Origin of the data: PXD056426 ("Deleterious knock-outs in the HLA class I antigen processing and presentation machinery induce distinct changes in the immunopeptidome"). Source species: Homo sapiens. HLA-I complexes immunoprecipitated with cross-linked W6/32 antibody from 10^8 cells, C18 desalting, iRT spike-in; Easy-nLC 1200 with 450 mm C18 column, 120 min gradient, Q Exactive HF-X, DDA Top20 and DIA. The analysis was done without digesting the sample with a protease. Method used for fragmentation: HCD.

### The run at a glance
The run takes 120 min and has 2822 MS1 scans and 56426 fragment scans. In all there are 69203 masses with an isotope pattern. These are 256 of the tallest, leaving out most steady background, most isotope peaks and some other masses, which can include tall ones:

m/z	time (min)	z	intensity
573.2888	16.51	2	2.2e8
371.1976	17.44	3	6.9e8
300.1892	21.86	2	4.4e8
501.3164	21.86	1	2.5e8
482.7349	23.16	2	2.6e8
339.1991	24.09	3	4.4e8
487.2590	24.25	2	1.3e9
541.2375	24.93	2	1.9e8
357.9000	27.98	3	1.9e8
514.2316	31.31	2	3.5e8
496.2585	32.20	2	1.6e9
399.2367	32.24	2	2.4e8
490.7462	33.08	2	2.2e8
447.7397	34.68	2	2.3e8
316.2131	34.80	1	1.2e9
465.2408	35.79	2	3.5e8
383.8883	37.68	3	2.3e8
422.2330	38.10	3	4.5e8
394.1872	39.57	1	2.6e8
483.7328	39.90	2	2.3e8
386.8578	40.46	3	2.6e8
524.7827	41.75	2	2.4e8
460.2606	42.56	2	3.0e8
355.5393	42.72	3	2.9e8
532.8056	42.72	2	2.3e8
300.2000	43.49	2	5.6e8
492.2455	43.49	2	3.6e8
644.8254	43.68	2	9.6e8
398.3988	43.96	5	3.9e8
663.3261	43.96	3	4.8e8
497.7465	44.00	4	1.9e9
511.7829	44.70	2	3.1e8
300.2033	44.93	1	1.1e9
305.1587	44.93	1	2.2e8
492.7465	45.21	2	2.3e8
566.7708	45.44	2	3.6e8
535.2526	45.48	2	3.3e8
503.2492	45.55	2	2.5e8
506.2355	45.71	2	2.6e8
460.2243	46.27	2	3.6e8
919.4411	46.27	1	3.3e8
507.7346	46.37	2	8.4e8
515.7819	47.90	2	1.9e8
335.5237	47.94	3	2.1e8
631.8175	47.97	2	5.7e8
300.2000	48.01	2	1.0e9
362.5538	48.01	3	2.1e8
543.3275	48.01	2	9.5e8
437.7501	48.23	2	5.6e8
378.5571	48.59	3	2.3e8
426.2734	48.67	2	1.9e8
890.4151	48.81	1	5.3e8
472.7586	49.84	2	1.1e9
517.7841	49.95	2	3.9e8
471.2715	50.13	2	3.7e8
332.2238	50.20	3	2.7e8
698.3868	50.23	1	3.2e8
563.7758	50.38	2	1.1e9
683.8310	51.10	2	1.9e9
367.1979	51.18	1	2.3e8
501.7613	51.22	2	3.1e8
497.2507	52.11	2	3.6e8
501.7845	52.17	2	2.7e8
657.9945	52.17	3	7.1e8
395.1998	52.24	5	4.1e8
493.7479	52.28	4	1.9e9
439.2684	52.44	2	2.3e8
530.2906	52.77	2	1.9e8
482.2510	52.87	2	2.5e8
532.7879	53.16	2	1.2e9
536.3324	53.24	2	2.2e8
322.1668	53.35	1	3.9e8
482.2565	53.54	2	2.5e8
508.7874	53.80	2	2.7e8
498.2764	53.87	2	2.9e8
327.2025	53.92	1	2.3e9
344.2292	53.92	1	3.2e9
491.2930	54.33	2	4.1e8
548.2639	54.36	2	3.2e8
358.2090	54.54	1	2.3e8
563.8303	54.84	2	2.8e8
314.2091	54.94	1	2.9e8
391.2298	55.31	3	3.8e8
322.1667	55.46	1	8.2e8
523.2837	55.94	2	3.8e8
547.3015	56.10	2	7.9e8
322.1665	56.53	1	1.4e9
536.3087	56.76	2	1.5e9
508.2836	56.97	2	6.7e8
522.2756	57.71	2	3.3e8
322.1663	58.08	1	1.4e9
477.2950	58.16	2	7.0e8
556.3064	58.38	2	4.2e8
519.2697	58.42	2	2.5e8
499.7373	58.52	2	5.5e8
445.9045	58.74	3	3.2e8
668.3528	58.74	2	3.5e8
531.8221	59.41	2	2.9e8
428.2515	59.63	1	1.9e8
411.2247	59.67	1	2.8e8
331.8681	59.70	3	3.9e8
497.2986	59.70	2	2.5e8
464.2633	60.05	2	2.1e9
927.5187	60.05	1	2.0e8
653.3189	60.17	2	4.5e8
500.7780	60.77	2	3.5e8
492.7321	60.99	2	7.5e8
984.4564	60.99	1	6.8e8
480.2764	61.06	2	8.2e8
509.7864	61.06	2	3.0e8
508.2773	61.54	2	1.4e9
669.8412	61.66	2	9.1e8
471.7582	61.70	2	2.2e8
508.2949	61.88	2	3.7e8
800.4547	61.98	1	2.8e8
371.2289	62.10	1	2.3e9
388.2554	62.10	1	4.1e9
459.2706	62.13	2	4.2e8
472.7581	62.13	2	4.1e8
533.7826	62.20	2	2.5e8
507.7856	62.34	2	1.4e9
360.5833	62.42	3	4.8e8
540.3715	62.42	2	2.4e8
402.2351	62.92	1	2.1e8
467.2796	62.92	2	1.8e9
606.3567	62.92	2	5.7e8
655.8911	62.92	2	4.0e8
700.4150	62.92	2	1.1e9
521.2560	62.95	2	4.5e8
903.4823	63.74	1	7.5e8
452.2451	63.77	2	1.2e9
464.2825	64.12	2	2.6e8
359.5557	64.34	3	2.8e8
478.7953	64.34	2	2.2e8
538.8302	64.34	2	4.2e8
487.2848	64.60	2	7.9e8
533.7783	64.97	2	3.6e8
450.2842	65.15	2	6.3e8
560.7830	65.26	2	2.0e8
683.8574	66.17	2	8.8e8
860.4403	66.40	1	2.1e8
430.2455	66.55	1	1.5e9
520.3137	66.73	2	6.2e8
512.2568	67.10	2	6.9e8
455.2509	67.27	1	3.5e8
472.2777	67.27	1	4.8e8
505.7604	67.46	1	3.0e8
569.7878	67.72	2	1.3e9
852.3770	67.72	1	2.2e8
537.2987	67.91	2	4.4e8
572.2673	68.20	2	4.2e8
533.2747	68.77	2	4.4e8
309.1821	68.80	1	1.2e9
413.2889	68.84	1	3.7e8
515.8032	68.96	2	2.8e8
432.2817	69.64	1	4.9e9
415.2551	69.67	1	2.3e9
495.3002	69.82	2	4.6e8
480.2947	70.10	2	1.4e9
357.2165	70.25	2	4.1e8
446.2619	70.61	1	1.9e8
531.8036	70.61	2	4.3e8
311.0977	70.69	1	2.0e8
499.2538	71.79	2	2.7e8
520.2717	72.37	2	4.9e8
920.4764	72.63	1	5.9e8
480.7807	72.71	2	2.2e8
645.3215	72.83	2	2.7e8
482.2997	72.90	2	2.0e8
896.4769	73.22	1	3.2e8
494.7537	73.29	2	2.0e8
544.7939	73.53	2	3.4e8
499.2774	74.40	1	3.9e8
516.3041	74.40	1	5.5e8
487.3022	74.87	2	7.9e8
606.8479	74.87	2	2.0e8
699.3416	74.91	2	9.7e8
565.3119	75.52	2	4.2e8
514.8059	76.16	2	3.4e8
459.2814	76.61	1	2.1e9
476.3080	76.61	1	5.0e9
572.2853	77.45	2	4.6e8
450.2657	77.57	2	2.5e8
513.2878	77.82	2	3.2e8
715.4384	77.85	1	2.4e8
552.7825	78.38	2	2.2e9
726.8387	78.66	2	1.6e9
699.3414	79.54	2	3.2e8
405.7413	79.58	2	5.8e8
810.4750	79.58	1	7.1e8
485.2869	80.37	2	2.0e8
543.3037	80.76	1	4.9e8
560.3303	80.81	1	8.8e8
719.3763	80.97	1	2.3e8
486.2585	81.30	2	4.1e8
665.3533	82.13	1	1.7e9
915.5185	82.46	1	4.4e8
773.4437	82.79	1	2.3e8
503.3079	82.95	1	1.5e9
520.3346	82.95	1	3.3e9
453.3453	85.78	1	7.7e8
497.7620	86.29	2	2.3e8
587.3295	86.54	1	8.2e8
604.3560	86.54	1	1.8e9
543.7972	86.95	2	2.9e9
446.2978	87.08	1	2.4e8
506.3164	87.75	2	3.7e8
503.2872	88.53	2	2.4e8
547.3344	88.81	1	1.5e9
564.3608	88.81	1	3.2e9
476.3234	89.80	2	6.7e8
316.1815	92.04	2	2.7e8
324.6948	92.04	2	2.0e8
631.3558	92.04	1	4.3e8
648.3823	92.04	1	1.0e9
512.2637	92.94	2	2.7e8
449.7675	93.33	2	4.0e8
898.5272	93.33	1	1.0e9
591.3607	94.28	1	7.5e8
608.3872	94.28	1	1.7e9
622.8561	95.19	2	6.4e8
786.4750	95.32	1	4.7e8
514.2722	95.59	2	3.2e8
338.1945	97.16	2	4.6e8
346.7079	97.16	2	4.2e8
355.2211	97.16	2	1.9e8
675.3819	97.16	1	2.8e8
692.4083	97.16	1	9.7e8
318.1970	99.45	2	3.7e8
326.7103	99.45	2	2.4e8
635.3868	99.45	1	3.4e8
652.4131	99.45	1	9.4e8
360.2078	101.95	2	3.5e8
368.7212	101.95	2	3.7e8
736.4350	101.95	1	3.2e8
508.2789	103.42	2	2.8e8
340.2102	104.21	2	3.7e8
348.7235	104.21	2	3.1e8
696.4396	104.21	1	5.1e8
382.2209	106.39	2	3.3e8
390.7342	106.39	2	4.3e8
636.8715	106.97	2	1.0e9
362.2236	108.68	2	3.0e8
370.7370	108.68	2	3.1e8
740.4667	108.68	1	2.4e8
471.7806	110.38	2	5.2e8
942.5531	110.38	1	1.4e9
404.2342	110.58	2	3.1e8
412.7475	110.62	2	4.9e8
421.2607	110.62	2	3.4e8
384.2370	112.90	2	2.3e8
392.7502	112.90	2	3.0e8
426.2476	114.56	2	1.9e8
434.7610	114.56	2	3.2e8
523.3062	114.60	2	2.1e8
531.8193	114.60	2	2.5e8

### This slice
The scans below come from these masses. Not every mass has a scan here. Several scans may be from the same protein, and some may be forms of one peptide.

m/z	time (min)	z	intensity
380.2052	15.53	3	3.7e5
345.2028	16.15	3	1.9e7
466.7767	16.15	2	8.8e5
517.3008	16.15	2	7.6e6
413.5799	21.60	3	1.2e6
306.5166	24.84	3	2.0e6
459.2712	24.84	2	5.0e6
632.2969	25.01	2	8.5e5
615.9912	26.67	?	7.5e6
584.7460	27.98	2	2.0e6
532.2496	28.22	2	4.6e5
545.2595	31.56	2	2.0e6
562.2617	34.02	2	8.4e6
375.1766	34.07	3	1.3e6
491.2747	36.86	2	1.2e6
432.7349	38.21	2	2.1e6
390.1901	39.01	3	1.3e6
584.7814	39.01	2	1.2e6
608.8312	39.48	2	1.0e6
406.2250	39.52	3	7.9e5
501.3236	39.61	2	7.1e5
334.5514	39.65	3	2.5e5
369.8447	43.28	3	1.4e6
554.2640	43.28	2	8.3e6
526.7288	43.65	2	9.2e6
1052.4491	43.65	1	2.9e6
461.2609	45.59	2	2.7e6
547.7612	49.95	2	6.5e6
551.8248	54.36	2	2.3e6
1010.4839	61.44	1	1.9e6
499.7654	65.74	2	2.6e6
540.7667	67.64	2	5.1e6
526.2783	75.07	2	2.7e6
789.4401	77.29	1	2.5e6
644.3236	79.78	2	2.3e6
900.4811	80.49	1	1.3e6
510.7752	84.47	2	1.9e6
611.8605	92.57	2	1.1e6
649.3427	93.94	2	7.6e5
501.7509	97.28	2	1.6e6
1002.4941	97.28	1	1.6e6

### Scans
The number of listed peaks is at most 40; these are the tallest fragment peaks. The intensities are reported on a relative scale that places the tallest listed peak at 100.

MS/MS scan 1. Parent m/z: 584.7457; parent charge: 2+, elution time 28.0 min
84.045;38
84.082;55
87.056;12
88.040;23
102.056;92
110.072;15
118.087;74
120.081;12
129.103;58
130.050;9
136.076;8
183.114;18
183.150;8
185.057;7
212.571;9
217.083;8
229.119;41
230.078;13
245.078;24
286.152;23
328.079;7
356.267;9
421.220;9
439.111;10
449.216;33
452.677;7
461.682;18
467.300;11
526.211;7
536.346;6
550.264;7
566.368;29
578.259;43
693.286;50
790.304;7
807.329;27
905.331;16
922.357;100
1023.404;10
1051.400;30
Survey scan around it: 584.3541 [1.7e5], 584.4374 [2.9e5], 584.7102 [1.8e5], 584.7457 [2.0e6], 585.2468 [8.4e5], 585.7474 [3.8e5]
Fragment assignments: 118.09 -> y1; 286.15 -> b2; 449.22 -> b3; 578.26 -> b4; 693.29 -> b5; 807.33 -> b6; 922.36 -> b7; 461.68 -> b7²⁺; 1051.40 -> b8; 229.12 -> y2-H2O; 790.30 -> b6-NH3; 905.33 -> b7-NH3; 452.68 -> b7-H2O²⁺; 421.22 -> a3; 550.26 -> a4; 1023.40 -> a8; 217.08 -> int(ED-CO); 230.08 -> int(DN); 245.08 -> int(ED); 84.05 -> immonium E-H2O; 87.06 -> immonium N; 88.04 -> immonium D; 102.06 -> immonium E; 136.08 -> immonium Y
ID: REYEDNDEV
Estimated confidence: 0.99

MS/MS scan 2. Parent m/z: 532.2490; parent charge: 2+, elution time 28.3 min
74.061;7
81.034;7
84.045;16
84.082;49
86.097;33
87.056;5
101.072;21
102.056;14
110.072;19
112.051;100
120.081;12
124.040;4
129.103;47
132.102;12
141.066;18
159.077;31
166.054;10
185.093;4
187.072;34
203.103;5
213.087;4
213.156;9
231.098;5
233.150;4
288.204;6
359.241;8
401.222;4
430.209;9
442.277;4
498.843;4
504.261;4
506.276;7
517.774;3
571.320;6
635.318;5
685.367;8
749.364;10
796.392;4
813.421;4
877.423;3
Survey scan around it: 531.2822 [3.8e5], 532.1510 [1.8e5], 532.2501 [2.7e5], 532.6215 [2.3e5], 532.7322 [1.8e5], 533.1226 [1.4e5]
Fragment assignments: 132.10 -> y1; 288.20 -> y2; 359.24 -> y3; 506.28 -> y4; 635.32 -> y5; 749.36 -> y6; 877.42 -> y7; 187.07 -> b2; 442.28 -> y4-CH4SO; 571.32 -> y5-CH4SO; 685.37 -> y6-CH4SO; 813.42 -> y7-CH4SO; 430.21 -> y7-H2O²⁺; 159.08 -> a2; 84.05 -> immonium E-H2O; 86.10 -> immonium L/I; 87.06 -> immonium N; 101.07 -> immonium Q; 102.06 -> immonium E
ID: GEQNEM[Oxidation]ARL
Estimated confidence: 0.99

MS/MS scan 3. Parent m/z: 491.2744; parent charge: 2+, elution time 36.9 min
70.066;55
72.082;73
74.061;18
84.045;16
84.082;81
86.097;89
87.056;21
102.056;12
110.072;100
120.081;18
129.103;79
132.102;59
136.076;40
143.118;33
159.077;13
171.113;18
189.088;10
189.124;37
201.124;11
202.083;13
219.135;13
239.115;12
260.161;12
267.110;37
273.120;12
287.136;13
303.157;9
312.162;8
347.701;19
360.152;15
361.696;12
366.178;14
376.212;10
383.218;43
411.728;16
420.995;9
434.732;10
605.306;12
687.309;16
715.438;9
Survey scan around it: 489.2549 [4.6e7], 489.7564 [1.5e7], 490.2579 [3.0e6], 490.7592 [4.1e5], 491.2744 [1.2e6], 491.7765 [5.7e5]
Fragment assignments: 132.10 -> y1; 189.12 -> y2; 260.16 -> y3; 715.44 -> y7; 267.11 -> b2; 366.18 -> b3; 312.16 -> b5²⁺; 361.70 -> b6²⁺; 171.11 -> y2-H2O; 605.31 -> b5-H2O; 303.16 -> b5-H2O²⁺; 239.12 -> a2; 72.08 -> immonium V; 84.05 -> immonium E-H2O; 84.08 -> immonium K-NH3; 86.10 -> immonium L/I; 102.06 -> immonium E; 110.07 -> immonium H
ID: HEVKEVAGI
Estimated confidence: 0.99

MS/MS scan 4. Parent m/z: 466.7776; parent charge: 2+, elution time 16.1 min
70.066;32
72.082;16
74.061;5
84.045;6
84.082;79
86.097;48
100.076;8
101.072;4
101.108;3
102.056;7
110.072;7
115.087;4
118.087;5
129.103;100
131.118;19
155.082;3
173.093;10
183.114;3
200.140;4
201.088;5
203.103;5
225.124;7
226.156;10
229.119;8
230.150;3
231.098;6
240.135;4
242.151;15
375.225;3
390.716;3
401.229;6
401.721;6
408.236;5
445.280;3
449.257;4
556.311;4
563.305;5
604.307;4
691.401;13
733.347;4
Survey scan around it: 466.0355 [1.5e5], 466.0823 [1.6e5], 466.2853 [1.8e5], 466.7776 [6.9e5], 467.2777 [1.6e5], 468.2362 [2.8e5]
Fragment assignments: 118.09 -> y1; 375.23 -> y3; 563.31 -> y5; 691.40 -> y6; 242.15 -> b2; 408.24 -> b7²⁺; 100.08 -> y1-H2O; 229.12 -> y2-H2O; 401.23 -> y7-H2O²⁺; 401.72 -> y7-NH3²⁺; 225.12 -> b2-NH3; 445.28 -> int(KSTK); 72.08 -> immonium V; 74.06 -> immonium T; 84.05 -> immonium E-H2O; 84.08 -> immonium K-NH3; 86.10 -> immonium L/I; 101.07 -> immonium Q; 101.11 -> immonium K; 102.06 -> immonium E
ID: LQKSTKEV
Estimated confidence: 0.90
Next best: QLKKTSEV [0.05]
The fragments do not clearly separate these candidates.

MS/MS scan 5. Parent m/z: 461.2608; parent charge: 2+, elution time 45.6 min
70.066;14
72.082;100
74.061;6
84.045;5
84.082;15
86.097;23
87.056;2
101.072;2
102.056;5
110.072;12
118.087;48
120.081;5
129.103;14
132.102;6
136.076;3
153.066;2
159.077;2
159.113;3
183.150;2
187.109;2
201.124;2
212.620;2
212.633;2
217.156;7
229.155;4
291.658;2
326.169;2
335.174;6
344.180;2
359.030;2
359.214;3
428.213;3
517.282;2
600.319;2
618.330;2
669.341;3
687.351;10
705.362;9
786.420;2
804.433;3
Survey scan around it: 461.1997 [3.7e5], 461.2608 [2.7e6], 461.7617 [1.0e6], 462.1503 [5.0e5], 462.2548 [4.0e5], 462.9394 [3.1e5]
Fragment assignments: 118.09 -> y1; 217.16 -> y2; 359.21 -> b3; 517.28 -> b5; 618.33 -> b6; 705.36 -> b7; 804.43 -> b8; 600.32 -> b6-H2O; 687.35 -> b7-H2O; 344.18 -> b7-H2O²⁺; 786.42 -> b8-H2O; 159.08 -> int(GT); 159.11 -> int(SV-CO); 187.11 -> int(SV); 72.08 -> immonium V; 74.06 -> immonium T; 84.08 -> immonium K-NH3
ID: KMVGTTSVV
Estimated confidence: 0.99

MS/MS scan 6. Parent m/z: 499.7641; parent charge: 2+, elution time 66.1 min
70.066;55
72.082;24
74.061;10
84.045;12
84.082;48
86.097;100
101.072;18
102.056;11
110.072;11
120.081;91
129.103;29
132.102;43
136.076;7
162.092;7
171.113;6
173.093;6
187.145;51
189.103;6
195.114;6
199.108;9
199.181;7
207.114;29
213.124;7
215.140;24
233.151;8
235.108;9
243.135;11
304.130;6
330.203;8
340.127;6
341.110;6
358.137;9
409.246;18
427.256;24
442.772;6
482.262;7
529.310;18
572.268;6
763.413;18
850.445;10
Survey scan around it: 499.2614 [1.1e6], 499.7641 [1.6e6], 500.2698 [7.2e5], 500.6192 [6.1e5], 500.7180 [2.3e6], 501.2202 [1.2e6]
Fragment assignments: 132.10 -> y1; 233.15 -> y2; 330.20 -> y3; 427.26 -> y4; 215.14 -> b2; 572.27 -> b5; 409.25 -> y4-H2O; 74.06 -> a1; 187.15 -> a2; 171.11 -> int(PT-CO); 195.11 -> int(PP); 199.11 -> int(PT); 358.14 -> int(QND); 70.07 -> immonium P; 84.05 -> immonium Q-NH3; 86.10 -> immonium L/I; 101.07 -> immonium Q
ID: TLQNDPPTL
Estimated confidence: 0.99

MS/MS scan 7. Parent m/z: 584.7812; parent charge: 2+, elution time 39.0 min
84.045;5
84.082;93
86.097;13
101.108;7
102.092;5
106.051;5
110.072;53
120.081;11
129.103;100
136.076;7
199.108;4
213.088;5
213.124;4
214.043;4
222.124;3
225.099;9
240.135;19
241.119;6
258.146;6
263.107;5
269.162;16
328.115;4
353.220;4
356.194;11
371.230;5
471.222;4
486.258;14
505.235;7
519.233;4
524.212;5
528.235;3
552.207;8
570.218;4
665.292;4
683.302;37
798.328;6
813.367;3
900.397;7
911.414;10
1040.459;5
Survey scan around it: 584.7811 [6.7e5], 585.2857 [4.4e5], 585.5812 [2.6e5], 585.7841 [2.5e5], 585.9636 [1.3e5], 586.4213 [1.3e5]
Fragment assignments: 269.16 -> y2; 356.19 -> y3; 471.22 -> y4; 683.30 -> y6; 798.33 -> y7; 911.41 -> y8; 1040.46 -> y9; 258.15 -> b2; 371.23 -> b3; 486.26 -> b4; 813.37 -> b7; 900.40 -> b8; 519.23 -> b9²⁺; 665.29 -> y6-H2O; 240.14 -> b2-H2O; 241.12 -> b2-NH3; 353.22 -> b3-H2O; 101.11 -> a1; 213.09 -> int(DP); 225.10 -> int(SH); 328.12 -> int(DPD); 552.21 -> int(PDDSH); 84.05 -> immonium E-H2O; 84.08 -> immonium K-NH3; 86.10 -> immonium L/I; 110.07 -> immonium H
ID: KELDPDDSHL
Estimated confidence: 0.99

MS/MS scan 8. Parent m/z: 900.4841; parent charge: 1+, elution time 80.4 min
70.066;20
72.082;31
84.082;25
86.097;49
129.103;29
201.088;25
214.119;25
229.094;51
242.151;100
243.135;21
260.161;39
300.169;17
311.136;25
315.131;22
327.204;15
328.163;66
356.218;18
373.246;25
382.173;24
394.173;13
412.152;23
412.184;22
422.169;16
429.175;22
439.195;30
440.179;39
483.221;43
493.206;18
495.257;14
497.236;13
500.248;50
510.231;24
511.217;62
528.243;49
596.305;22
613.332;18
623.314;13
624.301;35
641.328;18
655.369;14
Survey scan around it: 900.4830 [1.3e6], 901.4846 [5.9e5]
Fragment assignments: 260.16 -> y2; 373.25 -> y3; 201.09 -> b2; 315.13 -> b3; 429.18 -> b5; 528.24 -> b6; 641.33 -> b7; 242.15 -> y2-H2O; 412.15 -> b5-NH3; 510.23 -> b6-H2O; 511.22 -> b6-NH3; 623.31 -> b7-H2O; 624.30 -> b7-NH3; 500.25 -> a6; 613.33 -> a7; 214.12 -> int(GGV); 229.09 -> int(NGG); 327.20 -> int(GGVL); 328.16 -> int(NGGV); 72.08 -> immonium V; 86.10 -> immonium L/I
ID: AENGGVLQL
Estimated confidence: 0.98

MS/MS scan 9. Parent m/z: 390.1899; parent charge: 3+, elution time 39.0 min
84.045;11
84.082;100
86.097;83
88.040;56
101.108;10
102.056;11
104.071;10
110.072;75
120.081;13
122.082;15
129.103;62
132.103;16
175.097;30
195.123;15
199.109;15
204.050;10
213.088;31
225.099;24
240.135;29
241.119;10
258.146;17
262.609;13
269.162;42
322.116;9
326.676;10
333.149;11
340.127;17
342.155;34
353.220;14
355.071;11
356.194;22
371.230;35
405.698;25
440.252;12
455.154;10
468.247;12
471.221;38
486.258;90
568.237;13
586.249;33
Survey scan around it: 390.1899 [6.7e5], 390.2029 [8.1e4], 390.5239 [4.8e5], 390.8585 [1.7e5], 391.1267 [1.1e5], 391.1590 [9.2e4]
Same neutral mass as scan 7, in a different charge state and at about the same time. The peaks in common include that scan's b2, b3, b4, y2, y3 and y4.
Fragment assignments: 132.10 -> y1; 269.16 -> y2; 356.19 -> y3; 471.22 -> y4; 586.25 -> y5; 342.16 -> y6²⁺; 258.15 -> b2; 371.23 -> b3; 486.26 -> b4; 568.24 -> y5-H2O; 333.15 -> y6-H2O²⁺; 240.14 -> b2-H2O; 241.12 -> b2-NH3; 353.22 -> b3-H2O; 468.25 -> b4-H2O; 101.11 -> a1; 213.09 -> int(DP); 225.10 -> int(SH); 322.12 -> int(DSH-H2O); 340.13 -> int(DSH); 455.15 -> int(DDSH); 84.05 -> immonium E-H2O; 84.08 -> immonium K-NH3; 86.10 -> immonium L/I; 88.04 -> immonium D; 102.06 -> immonium E; 110.07 -> immonium H
ID: KELDPDDSHL
Estimated confidence: 0.99

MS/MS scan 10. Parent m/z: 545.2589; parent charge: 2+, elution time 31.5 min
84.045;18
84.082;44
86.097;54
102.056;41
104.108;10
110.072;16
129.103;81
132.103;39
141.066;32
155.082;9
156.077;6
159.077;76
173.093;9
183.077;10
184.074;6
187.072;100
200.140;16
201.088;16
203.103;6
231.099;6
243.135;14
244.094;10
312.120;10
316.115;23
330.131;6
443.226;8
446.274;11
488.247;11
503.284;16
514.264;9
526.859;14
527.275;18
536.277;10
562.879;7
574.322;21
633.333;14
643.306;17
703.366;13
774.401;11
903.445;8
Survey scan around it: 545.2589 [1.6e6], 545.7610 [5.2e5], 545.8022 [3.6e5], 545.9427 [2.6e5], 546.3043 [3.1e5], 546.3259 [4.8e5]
Fragment assignments: 132.10 -> y1; 503.28 -> y4; 574.32 -> y5; 703.37 -> y6; 774.40 -> y7; 903.45 -> y8; 187.07 -> b2; 316.12 -> b3; 243.14 -> y2-H2O; 159.08 -> a2; 173.09 -> int(EA-CO); 183.08 -> int(EA-H2O); 200.14 -> int(AK); 201.09 -> int(EA); 244.09 -> int(NE); 312.12 -> int(EEA-H2O); 330.13 -> int(EEA); 443.23 -> int(EAKN); 84.05 -> immonium E-H2O; 84.08 -> immonium K-NH3; 86.10 -> immonium L/I; 102.06 -> immonium E
ID: GEEAEAKNEL
Estimated confidence: 0.99

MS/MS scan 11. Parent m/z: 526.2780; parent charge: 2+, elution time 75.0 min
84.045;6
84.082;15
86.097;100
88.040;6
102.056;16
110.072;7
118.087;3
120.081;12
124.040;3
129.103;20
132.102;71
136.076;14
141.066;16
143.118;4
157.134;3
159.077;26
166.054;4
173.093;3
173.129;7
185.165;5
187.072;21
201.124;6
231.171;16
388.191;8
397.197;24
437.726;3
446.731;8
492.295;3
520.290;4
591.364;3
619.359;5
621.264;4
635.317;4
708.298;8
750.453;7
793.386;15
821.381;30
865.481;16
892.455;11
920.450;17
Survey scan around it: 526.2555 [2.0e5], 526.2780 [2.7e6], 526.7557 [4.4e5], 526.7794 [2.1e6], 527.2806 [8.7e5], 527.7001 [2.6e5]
Fragment assignments: 132.10 -> y1; 231.17 -> y2; 750.45 -> y6; 865.48 -> y7; 187.07 -> b2; 621.26 -> b5; 708.30 -> b6; 821.38 -> b7; 920.45 -> b8; 159.08 -> a2; 793.39 -> a7; 892.46 -> a8; 173.13 -> int(SL-CO); 201.12 -> int(SL); 520.29 -> int(YRSL); 84.05 -> immonium E-H2O; 86.10 -> immonium L/I; 88.04 -> immonium D; 102.06 -> immonium E; 136.08 -> immonium Y
ID: GEDYRSLVI
Estimated confidence: 0.99

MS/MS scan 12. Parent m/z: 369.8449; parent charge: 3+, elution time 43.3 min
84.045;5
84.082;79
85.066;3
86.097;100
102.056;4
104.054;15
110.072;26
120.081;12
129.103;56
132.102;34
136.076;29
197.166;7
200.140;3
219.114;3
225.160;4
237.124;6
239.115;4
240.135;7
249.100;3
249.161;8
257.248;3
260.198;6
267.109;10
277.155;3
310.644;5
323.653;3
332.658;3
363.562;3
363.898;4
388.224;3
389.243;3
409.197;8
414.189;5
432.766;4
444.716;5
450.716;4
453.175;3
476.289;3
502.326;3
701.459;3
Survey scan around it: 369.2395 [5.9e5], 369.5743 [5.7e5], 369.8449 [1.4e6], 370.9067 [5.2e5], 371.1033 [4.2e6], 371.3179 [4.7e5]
Fragment assignments: 132.10 -> y1; 267.11 -> b2; 453.18 -> b4; 249.10 -> b2-H2O; 332.66 -> b6-H2O²⁺; 414.19 -> b7-H2O²⁺; 239.12 -> a2; 84.05 -> immonium E-H2O; 84.08 -> immonium K-NH3; 86.10 -> immonium L/I; 102.06 -> immonium E; 104.05 -> immonium M; 110.07 -> immonium H; 136.08 -> immonium Y
ID: HEADKTYML
Estimated confidence: 0.90

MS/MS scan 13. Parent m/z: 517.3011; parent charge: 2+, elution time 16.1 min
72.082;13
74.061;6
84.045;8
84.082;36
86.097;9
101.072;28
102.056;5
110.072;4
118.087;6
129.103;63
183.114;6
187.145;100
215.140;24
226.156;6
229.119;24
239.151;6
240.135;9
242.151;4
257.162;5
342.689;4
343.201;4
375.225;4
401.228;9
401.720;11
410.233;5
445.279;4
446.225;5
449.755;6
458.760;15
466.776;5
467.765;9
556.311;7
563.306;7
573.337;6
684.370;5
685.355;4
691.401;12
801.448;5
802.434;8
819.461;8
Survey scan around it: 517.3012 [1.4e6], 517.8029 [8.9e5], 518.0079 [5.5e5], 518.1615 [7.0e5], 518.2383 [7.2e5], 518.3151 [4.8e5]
Against scan 4, the neutral mass is about 101.05 Da heavier. Recurring here: that scan's y1, y3, y5 and y6. Moved by the same mass, divided by the ion's charge: scan 4's b2 to 343.20 (b3 here), b7²⁺ to 458.76 (b8²⁺ here).
Fragment assignments: 118.09 -> y1; 375.23 -> y3; 563.31 -> y5; 691.40 -> y6; 819.46 -> y7; 410.23 -> y7²⁺; 466.78 -> y8²⁺; 215.14 -> b2; 343.20 -> b3; 458.76 -> b8²⁺; 229.12 -> y2-H2O; 801.45 -> y7-H2O; 802.43 -> y7-NH3; 401.23 -> y7-H2O²⁺; 401.72 -> y7-NH3²⁺; 449.76 -> b8-H2O²⁺; 74.06 -> a1; 187.15 -> a2; 242.15 -> int(LQ); 257.16 -> int(QK); 445.28 -> int(KSTK); 446.23 -> int(STKE); 72.08 -> immonium V; 84.05 -> immonium E-H2O; 84.08 -> immonium K-NH3; 86.10 -> immonium L/I; 101.07 -> immonium Q; 102.06 -> immonium E
ID: TLQKSTKEV
Estimated confidence: 0.99

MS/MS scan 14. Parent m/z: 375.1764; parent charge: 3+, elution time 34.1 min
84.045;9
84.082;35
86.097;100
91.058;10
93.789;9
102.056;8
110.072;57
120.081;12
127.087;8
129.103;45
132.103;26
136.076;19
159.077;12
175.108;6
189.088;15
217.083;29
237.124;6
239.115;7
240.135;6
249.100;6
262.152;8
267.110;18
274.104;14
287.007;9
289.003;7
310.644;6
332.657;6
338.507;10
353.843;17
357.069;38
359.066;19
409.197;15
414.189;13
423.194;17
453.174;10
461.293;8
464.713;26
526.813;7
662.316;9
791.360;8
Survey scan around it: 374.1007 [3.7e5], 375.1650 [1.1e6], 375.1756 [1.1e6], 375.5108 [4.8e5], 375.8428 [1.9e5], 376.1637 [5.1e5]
Relative to scan 12, this peptide measures about 15.99 Da heavier. Shared peaks include that scan's b2, b4 and y1.
Fragment assignments: 132.10 -> y1; 267.11 -> b2; 453.17 -> b4; 423.19 -> b7²⁺; 249.10 -> b2-H2O; 332.66 -> b6-H2O²⁺; 414.19 -> b7-H2O²⁺; 239.12 -> a2; 353.84 -> prec-CH4SO³⁺; 84.05 -> immonium E-H2O; 84.08 -> immonium K-NH3; 86.10 -> immonium L/I; 102.06 -> immonium E; 110.07 -> immonium H; 136.08 -> immonium Y
ID: HEADKTYM[Oxidation]L
Estimated confidence: 0.99

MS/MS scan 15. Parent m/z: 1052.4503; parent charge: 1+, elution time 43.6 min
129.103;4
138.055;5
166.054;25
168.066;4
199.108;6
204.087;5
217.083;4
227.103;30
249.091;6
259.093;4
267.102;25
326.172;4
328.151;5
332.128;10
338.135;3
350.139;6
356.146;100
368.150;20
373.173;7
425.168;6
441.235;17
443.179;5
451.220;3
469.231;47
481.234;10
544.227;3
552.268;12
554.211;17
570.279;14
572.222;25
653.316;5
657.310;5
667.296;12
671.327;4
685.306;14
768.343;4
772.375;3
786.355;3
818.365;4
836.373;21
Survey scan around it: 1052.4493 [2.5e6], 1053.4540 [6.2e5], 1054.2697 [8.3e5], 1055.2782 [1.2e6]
Fragment assignments: 166.05 -> y1; 267.10 -> y2; 368.15 -> y3; 481.23 -> y4; 836.37 -> y7; 217.08 -> b2; 443.18 -> b4; 572.22 -> b5; 685.31 -> b6; 786.36 -> b7; 249.09 -> y2-H2O; 350.14 -> y3-H2O; 772.38 -> y7-CH4SO; 818.37 -> y7-H2O; 425.17 -> b4-H2O; 554.21 -> b5-H2O; 667.30 -> b6-H2O; 768.34 -> b7-H2O; 544.23 -> a5; 657.31 -> a6; 338.14 -> int(EPE-H2O); 356.15 -> int(EPE); 469.23 -> int(PEEI); 570.28 -> int(PEEIT); 671.33 -> int(PEEITT)
ID: SEPEEITTM[Oxidation]
Estimated confidence: 0.99

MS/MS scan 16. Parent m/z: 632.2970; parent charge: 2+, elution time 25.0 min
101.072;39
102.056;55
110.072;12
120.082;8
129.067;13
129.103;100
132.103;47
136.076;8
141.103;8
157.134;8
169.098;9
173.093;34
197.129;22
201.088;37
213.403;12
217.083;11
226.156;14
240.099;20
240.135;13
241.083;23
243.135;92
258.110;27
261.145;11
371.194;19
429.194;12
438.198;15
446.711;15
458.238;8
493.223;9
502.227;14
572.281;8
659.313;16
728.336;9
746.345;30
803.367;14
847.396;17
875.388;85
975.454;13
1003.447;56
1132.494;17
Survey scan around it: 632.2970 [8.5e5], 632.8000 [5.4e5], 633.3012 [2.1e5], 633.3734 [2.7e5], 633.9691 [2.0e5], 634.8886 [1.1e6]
Fragment assignments: 132.10 -> y1; 261.15 -> y2; 201.09 -> b2; 458.24 -> b4; 572.28 -> b5; 659.31 -> b6; 746.35 -> b7; 875.39 -> b8; 438.20 -> b8²⁺; 1003.45 -> b9; 502.23 -> b9²⁺; 1132.49 -> b10; 243.14 -> y2-H2O; 371.19 -> y3-H2O; 728.34 -> b7-H2O; 429.19 -> b8-H2O²⁺; 493.22 -> b9-H2O²⁺; 173.09 -> a2; 847.40 -> a8; 975.45 -> a9; 217.08 -> int(SE); 240.10 -> int(EQ-H2O); 258.11 -> int(EQ); 101.07 -> immonium Q; 102.06 -> immonium E
ID: AETRNSSEQEL
Estimated confidence: 0.99

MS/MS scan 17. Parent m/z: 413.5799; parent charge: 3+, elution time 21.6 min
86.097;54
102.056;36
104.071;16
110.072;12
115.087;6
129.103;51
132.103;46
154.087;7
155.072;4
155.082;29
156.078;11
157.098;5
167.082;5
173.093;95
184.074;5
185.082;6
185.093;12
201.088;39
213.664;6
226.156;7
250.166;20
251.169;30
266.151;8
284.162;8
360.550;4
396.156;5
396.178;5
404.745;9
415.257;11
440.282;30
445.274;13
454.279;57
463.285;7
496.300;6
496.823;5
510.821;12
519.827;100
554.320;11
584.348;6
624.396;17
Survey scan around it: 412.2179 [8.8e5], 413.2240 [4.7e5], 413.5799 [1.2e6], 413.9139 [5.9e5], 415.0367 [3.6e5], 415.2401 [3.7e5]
Fragment assignments: 132.10 -> y1; 415.26 -> y4; 519.83 -> y9²⁺; 584.35 -> y10²⁺; 201.09 -> b2; 554.32 -> b10²⁺; 510.82 -> y9-H2O²⁺; 173.09 -> a2; 157.10 -> int(PS-CO); 167.08 -> int(PS-H2O); 185.09 -> int(PS); 226.16 -> int(KP); 266.15 -> int(PSV-H2O); 284.16 -> int(PSV); 496.30 -> int(PRNK); 624.40 -> int(PRNKK); 86.10 -> immonium L/I; 102.06 -> immonium E
ID: AEPRNKKPSVL
Estimated confidence: 0.90

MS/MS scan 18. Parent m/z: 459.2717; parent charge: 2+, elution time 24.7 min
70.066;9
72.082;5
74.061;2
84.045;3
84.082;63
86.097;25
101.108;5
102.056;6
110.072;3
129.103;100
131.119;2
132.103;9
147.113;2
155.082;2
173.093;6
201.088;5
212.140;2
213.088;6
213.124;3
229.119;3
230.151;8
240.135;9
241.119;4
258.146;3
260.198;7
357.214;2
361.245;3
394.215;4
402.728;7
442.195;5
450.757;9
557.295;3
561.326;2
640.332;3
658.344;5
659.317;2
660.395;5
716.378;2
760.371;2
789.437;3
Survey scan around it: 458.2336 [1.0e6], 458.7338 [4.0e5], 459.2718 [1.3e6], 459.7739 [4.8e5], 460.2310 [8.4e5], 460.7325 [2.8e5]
Fragment assignments: 132.10 -> y1; 260.20 -> y2; 361.25 -> y3; 561.33 -> y5; 660.40 -> y6; 789.44 -> y7; 258.15 -> b2; 357.21 -> b3; 557.30 -> b5; 658.34 -> b6; 240.14 -> b2-H2O; 241.12 -> b2-NH3; 640.33 -> b6-H2O; 101.11 -> a1; 230.15 -> a2; 450.76 -> prec-NH3²⁺; 72.08 -> immonium V; 74.06 -> immonium T; 84.05 -> immonium E-H2O; 84.08 -> immonium K-NH3; 86.10 -> immonium L/I; 102.06 -> immonium E
ID: KEVEATKL
Estimated confidence: 0.99

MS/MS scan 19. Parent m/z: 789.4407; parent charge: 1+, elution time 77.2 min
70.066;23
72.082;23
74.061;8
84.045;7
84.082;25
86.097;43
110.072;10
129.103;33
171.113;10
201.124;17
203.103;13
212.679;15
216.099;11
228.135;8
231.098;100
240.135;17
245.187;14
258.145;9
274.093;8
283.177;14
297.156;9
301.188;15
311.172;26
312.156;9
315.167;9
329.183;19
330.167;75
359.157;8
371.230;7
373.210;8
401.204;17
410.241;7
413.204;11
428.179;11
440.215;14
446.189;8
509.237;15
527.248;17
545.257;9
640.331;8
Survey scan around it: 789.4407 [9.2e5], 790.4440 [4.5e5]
Fragment assignments: 245.19 -> y2; 231.10 -> b2; 330.17 -> b3; 401.20 -> b4; 545.26 -> b6; 371.23 -> y4-H2O; 440.22 -> b5-H2O; 527.25 -> b6-H2O; 640.33 -> b7-H2O; 74.06 -> a1; 203.10 -> a2; 373.21 -> a4; 171.11 -> int(VA); 201.12 -> int(SL); 216.10 -> int(AGS); 228.14 -> int(VAG); 240.14 -> int(GSL-H2O); 258.15 -> int(GSL); 315.17 -> int(VAGS); 329.18 -> int(AGSL); 72.08 -> immonium V; 84.05 -> immonium E-H2O; 86.10 -> immonium L/I
ID: TEVAGSLL
Estimated confidence: 0.99

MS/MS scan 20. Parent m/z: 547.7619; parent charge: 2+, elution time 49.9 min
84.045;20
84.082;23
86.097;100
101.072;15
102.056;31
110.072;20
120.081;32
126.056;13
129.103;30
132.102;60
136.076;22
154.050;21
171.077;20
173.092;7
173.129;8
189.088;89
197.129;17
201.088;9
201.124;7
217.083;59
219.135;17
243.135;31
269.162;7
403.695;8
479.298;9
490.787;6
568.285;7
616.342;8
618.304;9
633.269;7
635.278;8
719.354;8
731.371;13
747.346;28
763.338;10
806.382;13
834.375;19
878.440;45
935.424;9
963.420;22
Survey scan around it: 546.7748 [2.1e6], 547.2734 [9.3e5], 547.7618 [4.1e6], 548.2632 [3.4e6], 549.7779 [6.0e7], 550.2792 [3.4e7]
Fragment assignments: 132.10 -> y1; 616.34 -> y5; 731.37 -> y6; 878.44 -> y7; 217.08 -> b2; 635.28 -> b5; 763.34 -> b6; 834.38 -> b7; 963.42 -> b8; 243.14 -> y2-H2O; 189.09 -> a2; 806.38 -> a7; 935.42 -> a8; 173.09 -> int(AE-CO); 201.09 -> int(AE); 84.05 -> immonium E-H2O; 86.10 -> immonium L/I; 101.07 -> immonium Q; 102.06 -> immonium E; 120.08 -> immonium F
ID: SEFDRQAEI
Estimated confidence: 0.99

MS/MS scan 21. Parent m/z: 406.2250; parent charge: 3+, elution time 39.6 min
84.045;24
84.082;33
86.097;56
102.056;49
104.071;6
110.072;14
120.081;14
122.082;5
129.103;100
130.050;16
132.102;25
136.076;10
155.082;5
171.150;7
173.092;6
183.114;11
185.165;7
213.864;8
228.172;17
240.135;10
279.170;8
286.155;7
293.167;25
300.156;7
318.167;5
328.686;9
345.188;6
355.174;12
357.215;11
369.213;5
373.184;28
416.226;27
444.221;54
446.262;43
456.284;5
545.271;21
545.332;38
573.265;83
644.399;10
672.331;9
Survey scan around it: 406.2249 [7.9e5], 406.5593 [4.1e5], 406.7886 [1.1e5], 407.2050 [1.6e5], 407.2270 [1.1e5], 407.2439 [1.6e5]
Fragment assignments: 132.10 -> y1; 318.17 -> y3; 446.26 -> y4; 545.33 -> y5; 644.40 -> y6; 286.16 -> b2; 373.18 -> b3; 444.22 -> b4; 573.27 -> b5; 672.33 -> b6; 300.16 -> y3-H2O; 355.17 -> b3-H2O; 345.19 -> a3; 416.23 -> a4; 545.27 -> a5; 228.17 -> int(VK); 357.22 -> int(VKE); 456.28 -> int(EVVK); 84.05 -> immonium E-H2O; 84.08 -> immonium K-NH3; 86.10 -> immonium L/I; 102.06 -> immonium E
ID: RESAEVVKEGL
Estimated confidence: 0.99

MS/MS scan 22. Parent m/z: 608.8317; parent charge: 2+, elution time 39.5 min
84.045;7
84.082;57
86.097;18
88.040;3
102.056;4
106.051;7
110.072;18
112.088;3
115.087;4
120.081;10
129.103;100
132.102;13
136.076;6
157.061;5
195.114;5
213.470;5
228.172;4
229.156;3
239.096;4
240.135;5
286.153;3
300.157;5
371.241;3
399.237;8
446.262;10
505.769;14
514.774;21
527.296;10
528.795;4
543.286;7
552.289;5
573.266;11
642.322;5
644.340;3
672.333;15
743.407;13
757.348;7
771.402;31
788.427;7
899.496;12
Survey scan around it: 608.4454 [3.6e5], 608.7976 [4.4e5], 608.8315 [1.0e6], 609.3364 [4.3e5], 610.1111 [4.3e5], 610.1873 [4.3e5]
Same neutral mass as scan 21, at another charge and at about the same time. Recurring here: that scan's b2, b5, b6, y1 and y4.
Fragment assignments: 132.10 -> y1; 446.26 -> y4; 286.15 -> b2; 573.27 -> b5; 672.33 -> b6; 771.40 -> b7; 899.50 -> b8; 514.77 -> b9²⁺; 543.29 -> b10²⁺; 300.16 -> y3-H2O; 505.77 -> b9-H2O²⁺; 644.34 -> a6; 743.41 -> a7; 84.05 -> immonium E-H2O; 84.08 -> immonium K-NH3; 86.10 -> immonium L/I; 102.06 -> immonium E; 112.09 -> immonium R-NH3
ID: RESAEVVKEGL
Estimated confidence: 0.99

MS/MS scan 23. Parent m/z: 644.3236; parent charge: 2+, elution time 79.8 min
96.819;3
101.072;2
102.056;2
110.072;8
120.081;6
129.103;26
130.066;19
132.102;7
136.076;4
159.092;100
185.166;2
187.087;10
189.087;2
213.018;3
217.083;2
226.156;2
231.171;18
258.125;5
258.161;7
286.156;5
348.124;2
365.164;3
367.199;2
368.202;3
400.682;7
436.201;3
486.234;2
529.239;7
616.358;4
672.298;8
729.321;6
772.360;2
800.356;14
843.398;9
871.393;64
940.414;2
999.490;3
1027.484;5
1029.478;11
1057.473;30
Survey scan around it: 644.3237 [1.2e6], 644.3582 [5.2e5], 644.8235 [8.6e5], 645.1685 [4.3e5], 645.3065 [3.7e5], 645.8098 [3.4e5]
Fragment assignments: 132.10 -> y1; 231.17 -> y2; 286.16 -> b2; 486.23 -> b4; 672.30 -> b6; 729.32 -> b7; 365.16 -> b7²⁺; 800.36 -> b8; 400.68 -> b8²⁺; 871.39 -> b9; 436.20 -> b9²⁺; 1057.47 -> b10; 529.24 -> b10²⁺; 772.36 -> a8; 843.40 -> a9; 1029.48 -> a10; 258.13 -> int(AW); 102.06 -> immonium E; 159.09 -> immonium W
ID: REAEADGAAWVL
Estimated confidence: 0.99

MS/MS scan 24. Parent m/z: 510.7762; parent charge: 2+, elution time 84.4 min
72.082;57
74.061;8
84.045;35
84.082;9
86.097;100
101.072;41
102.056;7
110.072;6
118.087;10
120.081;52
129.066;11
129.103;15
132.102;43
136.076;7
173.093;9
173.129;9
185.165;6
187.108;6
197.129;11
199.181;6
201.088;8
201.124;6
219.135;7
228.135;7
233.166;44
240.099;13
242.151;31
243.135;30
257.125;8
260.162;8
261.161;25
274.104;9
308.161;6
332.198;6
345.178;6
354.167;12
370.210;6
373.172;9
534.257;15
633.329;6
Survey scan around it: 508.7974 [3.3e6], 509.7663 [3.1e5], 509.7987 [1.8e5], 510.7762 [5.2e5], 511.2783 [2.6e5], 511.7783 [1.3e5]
Fragment assignments: 132.10 -> y1; 260.16 -> y2; 261.16 -> b2; 332.20 -> b3; 534.26 -> b5; 633.33 -> b6; 242.15 -> y2-H2O; 243.14 -> y2-NH3; 370.21 -> y3-H2O; 233.17 -> a2; 228.14 -> int(VQ); 257.13 -> int(QQ); 274.10 -> int(ASD); 373.17 -> int(ASDV); 72.08 -> immonium V; 84.05 -> immonium Q-NH3; 86.10 -> immonium L/I; 101.07 -> immonium Q; 120.08 -> immonium F
ID: FLASDVQQL
Estimated confidence: 0.99

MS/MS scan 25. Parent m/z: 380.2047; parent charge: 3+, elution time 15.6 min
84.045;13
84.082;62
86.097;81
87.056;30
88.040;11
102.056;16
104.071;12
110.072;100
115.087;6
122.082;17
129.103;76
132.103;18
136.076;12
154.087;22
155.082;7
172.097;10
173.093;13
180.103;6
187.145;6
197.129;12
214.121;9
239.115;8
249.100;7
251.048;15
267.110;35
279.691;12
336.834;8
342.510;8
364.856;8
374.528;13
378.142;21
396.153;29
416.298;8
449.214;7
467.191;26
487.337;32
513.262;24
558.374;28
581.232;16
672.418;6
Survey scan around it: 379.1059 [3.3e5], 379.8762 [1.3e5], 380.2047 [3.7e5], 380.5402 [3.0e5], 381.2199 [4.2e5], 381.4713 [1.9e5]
Fragment assignments: 132.10 -> y1; 416.30 -> y3; 487.34 -> y4; 558.37 -> y5; 279.69 -> y5²⁺; 672.42 -> y6; 267.11 -> b2; 396.15 -> b3; 467.19 -> b4; 581.23 -> b5; 249.10 -> b2-H2O; 378.14 -> b3-H2O; 239.12 -> a2; 374.53 -> prec-NH3³⁺; 84.05 -> immonium E-H2O; 84.08 -> immonium K-NH3; 86.10 -> immonium L/I; 87.06 -> immonium N; 102.06 -> immonium E; 110.07 -> immonium H
ID: HEEANAARKL
Estimated confidence: 0.99

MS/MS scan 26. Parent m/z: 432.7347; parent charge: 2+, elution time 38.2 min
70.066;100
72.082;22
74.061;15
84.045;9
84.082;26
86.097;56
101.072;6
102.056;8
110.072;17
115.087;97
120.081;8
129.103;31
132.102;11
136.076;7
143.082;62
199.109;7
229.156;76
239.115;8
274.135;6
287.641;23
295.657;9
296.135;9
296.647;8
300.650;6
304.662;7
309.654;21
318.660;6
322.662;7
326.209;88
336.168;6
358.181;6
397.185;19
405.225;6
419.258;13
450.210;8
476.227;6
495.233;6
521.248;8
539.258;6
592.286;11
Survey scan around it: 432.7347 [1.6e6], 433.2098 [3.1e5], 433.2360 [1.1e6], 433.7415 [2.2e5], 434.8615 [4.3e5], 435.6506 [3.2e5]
Fragment assignments: 132.10 -> y1; 229.16 -> y2; 326.21 -> y3; 143.08 -> b2; 539.26 -> b6; 318.66 -> b7²⁺; 521.25 -> b6-H2O; 309.65 -> b7-H2O²⁺; 358.18 -> b8-H2O²⁺; 115.09 -> a2; 199.11 -> int(TP); 239.12 -> int(HT); 296.14 -> int(TGH); 336.17 -> int(HTP); 397.19 -> int(TGHT); 70.07 -> immonium P; 74.06 -> immonium T; 86.10 -> immonium L/I; 110.07 -> immonium H
ID: AATGHTPPL
Estimated confidence: 0.98

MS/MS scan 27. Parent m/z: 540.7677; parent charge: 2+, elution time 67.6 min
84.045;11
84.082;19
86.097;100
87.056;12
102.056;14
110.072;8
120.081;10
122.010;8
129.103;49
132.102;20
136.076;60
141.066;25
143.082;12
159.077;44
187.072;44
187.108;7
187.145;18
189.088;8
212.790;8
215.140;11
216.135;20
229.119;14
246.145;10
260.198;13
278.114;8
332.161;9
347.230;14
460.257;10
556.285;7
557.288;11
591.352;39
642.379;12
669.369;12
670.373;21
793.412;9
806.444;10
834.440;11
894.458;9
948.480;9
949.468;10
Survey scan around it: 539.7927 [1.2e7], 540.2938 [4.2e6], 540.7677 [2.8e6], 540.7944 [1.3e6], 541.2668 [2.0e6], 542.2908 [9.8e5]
Fragment assignments: 132.10 -> y1; 260.20 -> y2; 347.23 -> y3; 591.35 -> y5; 793.41 -> y7; 894.46 -> y8; 187.07 -> b2; 159.08 -> a2; 189.09 -> int(TS); 216.14 -> int(SK); 332.16 -> int(PFS); 460.26 -> int(PFSK); 84.05 -> immonium E-H2O; 84.08 -> immonium K-NH3; 86.10 -> immonium L/I; 102.06 -> immonium E; 120.08 -> immonium F
ID: GETSDPFSKL
Estimated confidence: 0.99

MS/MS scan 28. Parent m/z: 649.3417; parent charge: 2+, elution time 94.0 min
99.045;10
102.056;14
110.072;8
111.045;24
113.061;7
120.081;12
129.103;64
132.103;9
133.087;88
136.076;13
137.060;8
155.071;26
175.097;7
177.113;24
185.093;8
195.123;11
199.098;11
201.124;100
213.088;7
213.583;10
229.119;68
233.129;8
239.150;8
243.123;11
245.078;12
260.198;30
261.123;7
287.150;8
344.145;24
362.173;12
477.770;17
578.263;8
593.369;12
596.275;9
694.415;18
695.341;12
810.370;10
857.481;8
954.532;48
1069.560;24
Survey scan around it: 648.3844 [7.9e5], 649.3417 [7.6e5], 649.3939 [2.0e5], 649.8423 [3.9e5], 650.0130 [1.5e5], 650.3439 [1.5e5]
Fragment assignments: 132.10 -> y1; 260.20 -> y2; 593.37 -> y5; 694.42 -> y6; 857.48 -> y7; 954.53 -> y8; 477.77 -> y8²⁺; 1069.56 -> y9; 229.12 -> b2; 344.15 -> b3; 201.12 -> a2; 185.09 -> int(DP-CO); 213.09 -> int(DP); 233.13 -> int(PY-CO); 245.08 -> int(ED); 261.12 -> int(PY); 362.17 -> int(PYT); 596.28 -> int(PYTSF); 695.34 -> int(PYTSFV); 102.06 -> immonium E; 120.08 -> immonium F; 136.08 -> immonium Y
ID: VEDPYTSFVKL
Estimated confidence: 0.99

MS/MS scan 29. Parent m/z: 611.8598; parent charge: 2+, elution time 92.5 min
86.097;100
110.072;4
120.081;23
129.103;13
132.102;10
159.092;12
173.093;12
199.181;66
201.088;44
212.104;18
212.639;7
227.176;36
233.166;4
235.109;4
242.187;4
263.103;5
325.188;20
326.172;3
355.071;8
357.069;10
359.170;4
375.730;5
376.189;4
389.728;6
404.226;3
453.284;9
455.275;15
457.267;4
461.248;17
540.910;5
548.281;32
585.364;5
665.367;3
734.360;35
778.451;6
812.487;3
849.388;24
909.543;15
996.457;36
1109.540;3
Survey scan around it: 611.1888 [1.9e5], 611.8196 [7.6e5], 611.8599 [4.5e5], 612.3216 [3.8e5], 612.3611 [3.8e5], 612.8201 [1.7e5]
Fragment assignments: 132.10 -> y1; 457.27 -> y4; 585.36 -> y5; 812.49 -> y7; 909.54 -> y8; 455.28 -> y8²⁺; 201.09 -> b2; 227.18 -> y2-H2O; 173.09 -> a2; 325.19 -> int(IPN); 326.17 -> int(PDI); 453.28 -> int(PNIK); 665.37 -> int(PNIKPD); 86.10 -> immonium L/I
ID: AEIPNIKPDIL
Estimated confidence: 0.99

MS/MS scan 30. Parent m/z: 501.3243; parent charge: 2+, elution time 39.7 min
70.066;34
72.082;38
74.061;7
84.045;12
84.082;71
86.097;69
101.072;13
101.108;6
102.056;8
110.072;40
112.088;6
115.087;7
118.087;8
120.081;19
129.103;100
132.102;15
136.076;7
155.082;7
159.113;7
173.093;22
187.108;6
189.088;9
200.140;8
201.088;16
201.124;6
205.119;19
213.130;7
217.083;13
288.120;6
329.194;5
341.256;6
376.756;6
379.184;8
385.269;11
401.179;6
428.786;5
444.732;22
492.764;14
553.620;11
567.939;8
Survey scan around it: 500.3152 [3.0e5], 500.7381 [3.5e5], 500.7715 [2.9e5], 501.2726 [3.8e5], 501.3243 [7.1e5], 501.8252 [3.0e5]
Fragment assignments: 118.09 -> y1; 205.12 -> y2; 341.26 -> b3; 187.11 -> y2-H2O; 101.11 -> a1; 72.08 -> immonium V; 84.05 -> immonium Q-NH3; 84.08 -> immonium K-NH3; 86.10 -> immonium L/I; 101.07 -> immonium Q
ID: KLVKSQISV
Estimated confidence: 0.90

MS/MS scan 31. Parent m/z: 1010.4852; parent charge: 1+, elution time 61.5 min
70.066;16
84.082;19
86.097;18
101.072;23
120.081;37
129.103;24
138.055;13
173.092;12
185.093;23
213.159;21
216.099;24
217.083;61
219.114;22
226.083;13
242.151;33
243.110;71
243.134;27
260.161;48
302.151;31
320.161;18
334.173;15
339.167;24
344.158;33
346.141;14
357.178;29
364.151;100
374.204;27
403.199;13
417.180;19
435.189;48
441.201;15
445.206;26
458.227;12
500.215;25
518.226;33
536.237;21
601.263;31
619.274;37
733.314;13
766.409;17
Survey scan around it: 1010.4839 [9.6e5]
Fragment assignments: 260.16 -> y2; 374.20 -> y3; 217.08 -> b2; 364.15 -> b3; 435.19 -> b4; 536.24 -> b5; 242.15 -> y2-H2O; 458.23 -> y4-NH3; 417.18 -> b4-H2O; 518.23 -> b5-H2O; 619.27 -> b6-H2O; 733.31 -> b7-H2O; 173.09 -> int(AT); 216.10 -> int(TN); 219.11 -> int(FA); 243.11 -> int(NQ); 302.15 -> int(FAT-H2O); 320.16 -> int(FAT); 344.16 -> int(TNQ); 445.21 -> int(TTNQ); 86.10 -> immonium L/I; 101.07 -> immonium Q; 120.08 -> immonium F
ID: SEFATTNQI
Estimated confidence: 0.99

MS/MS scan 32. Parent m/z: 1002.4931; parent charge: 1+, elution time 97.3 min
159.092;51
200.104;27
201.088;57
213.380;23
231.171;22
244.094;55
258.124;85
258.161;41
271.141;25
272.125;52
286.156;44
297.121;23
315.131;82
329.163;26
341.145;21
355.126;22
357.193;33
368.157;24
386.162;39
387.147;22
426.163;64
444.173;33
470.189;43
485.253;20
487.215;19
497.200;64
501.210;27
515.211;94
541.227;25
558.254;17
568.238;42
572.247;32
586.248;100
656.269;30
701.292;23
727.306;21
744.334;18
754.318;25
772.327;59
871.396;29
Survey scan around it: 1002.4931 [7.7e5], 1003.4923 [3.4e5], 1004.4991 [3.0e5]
Against scan 23, this peptide measures about 285.15 Da lighter. The peaks in common include scan 23's y2. Moved by the same mass: that scan's b4 to 201.09 (b2 here), b6 to 387.15 (b4 here), b7 to 444.17 (b5 here), b8 to 515.21 (b6 here), b9 to 586.25 (b7 here).
Fragment assignments: 231.17 -> y2; 201.09 -> b2; 272.13 -> b3; 387.15 -> b4; 444.17 -> b5; 515.21 -> b6; 586.25 -> b7; 772.33 -> b8; 871.40 -> b9; 426.16 -> b5-H2O; 497.20 -> b6-H2O; 568.24 -> b7-H2O; 754.32 -> b8-H2O; 487.22 -> a6; 558.25 -> a7; 744.33 -> a8; 200.10 -> int(GAA); 244.09 -> int(ADG); 258.12 -> int(AW); 258.16 -> int(WV-CO); 286.16 -> int(WV); 315.13 -> int(ADGA); 329.16 -> int(AAW); 357.19 -> int(AWV); 159.09 -> immonium W
ID: AEADGAAWVL
Estimated confidence: 0.99

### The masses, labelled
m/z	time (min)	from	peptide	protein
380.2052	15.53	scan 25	HEEANAARKL	PRPF3
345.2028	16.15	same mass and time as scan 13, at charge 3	TLQKSTKEV	TRIM28
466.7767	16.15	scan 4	LQKSTKEV	TRIM28
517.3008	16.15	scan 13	TLQKSTKEV	TRIM28
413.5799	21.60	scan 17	AEPRNKKPSVL	SNX14
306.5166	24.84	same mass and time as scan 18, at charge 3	KEVEATKL	TCHP
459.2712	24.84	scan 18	KEVEATKL	TCHP
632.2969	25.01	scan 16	AETRNSSEQEL	SH3GLB1
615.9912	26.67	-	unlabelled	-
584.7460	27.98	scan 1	REYEDNDEV	CPSF3
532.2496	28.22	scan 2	GEQNEM[Oxidation]ARL	CPSF3
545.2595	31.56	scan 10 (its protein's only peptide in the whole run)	GEEAEAKNEL	LIPE (rests on one peptide)
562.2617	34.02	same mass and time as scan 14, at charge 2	HEADKTYM[Oxidation]L	TIPRL
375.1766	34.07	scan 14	HEADKTYM[Oxidation]L	TIPRL
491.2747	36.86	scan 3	HEVKEVAGI	CPSF3
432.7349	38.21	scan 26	AATGHTPPL	WWC2
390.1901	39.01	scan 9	KELDPDDSHL	BRD9
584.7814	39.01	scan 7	KELDPDDSHL	BRD9
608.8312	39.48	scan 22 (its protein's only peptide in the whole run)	RESAEVVKEGL	TSPYL1 (rests on one peptide)
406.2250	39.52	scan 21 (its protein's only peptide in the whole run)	RESAEVVKEGL	TSPYL1 (rests on one peptide)
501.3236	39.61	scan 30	KLVKSQISV	NOL11
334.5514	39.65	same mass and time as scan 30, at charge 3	KLVKSQISV	NOL11
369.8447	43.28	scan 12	HEADKTYML	TIPRL
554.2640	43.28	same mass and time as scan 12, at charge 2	HEADKTYML	TIPRL
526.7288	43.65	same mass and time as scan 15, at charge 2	SEPEEITTM[Oxidation]	CPSF3
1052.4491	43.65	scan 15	SEPEEITTM[Oxidation]	CPSF3
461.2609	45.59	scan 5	KMVGTTSVV	QRICH1
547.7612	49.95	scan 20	SEFDRQAEI	SH3GLB1
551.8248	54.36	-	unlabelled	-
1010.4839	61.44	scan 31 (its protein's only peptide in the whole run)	SEFATTNQI	COMMD7 (rests on one peptide)
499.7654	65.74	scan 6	TLQNDPPTL	STK39
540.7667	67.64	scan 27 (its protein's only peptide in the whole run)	GETSDPFSKL	ZNF519 (rests on one peptide)
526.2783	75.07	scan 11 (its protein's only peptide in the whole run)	GEDYRSLVI	SYN3 (rests on one peptide)
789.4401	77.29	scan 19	TEVAGSLL	QRICH1
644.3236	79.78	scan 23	REAEADGAAWVL	PDCD7
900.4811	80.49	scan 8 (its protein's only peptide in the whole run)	AENGGVLQL	NHSL3 (rests on one peptide)
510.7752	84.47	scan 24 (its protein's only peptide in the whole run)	FLASDVQQL	DEF8 (rests on one peptide)
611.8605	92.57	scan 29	AEIPNIKPDIL	CPSF3
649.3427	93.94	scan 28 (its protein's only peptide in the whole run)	VEDPYTSFVKL	CFL2 (rests on one peptide)
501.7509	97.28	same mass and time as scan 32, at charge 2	AEADGAAWVL	PDCD7
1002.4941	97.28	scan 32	AEADGAAWVL	PDCD7

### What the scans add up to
- Scans 1, 2, 3, 15 and 29: 5 peptides of Cleavage and polyadenylation specificity factor subunit 3 (CPSF3, Q9UKF6). These scans cover residues 141-149, 191-201, 369-377, 419-427 and 433-441 of its 684 residues.
- Scans 4 and 13: 2 peptides of Transcription intermediary factor 1-beta (TRIM28, Q13263). These scans cover residues 269-277 of its 835 residues.
- Scans 5 and 19: 2 peptides of Transcriptional regulator QRICH1 (QRICH1, Q2TAL8). These scans cover residues 67-74 and 360-368 of its 776 residues.
- Scans 16 and 20: 2 peptides of Endophilin-B1 (SH3GLB1, Q9Y371). These scans cover residues 185-195 and 200-208 of its 365 residues.
- Scans 23 and 32: 2 peptides of Programmed cell death protein 7 (PDCD7, Q8N8D1). These scans cover residues 196-207 of its 485 residues.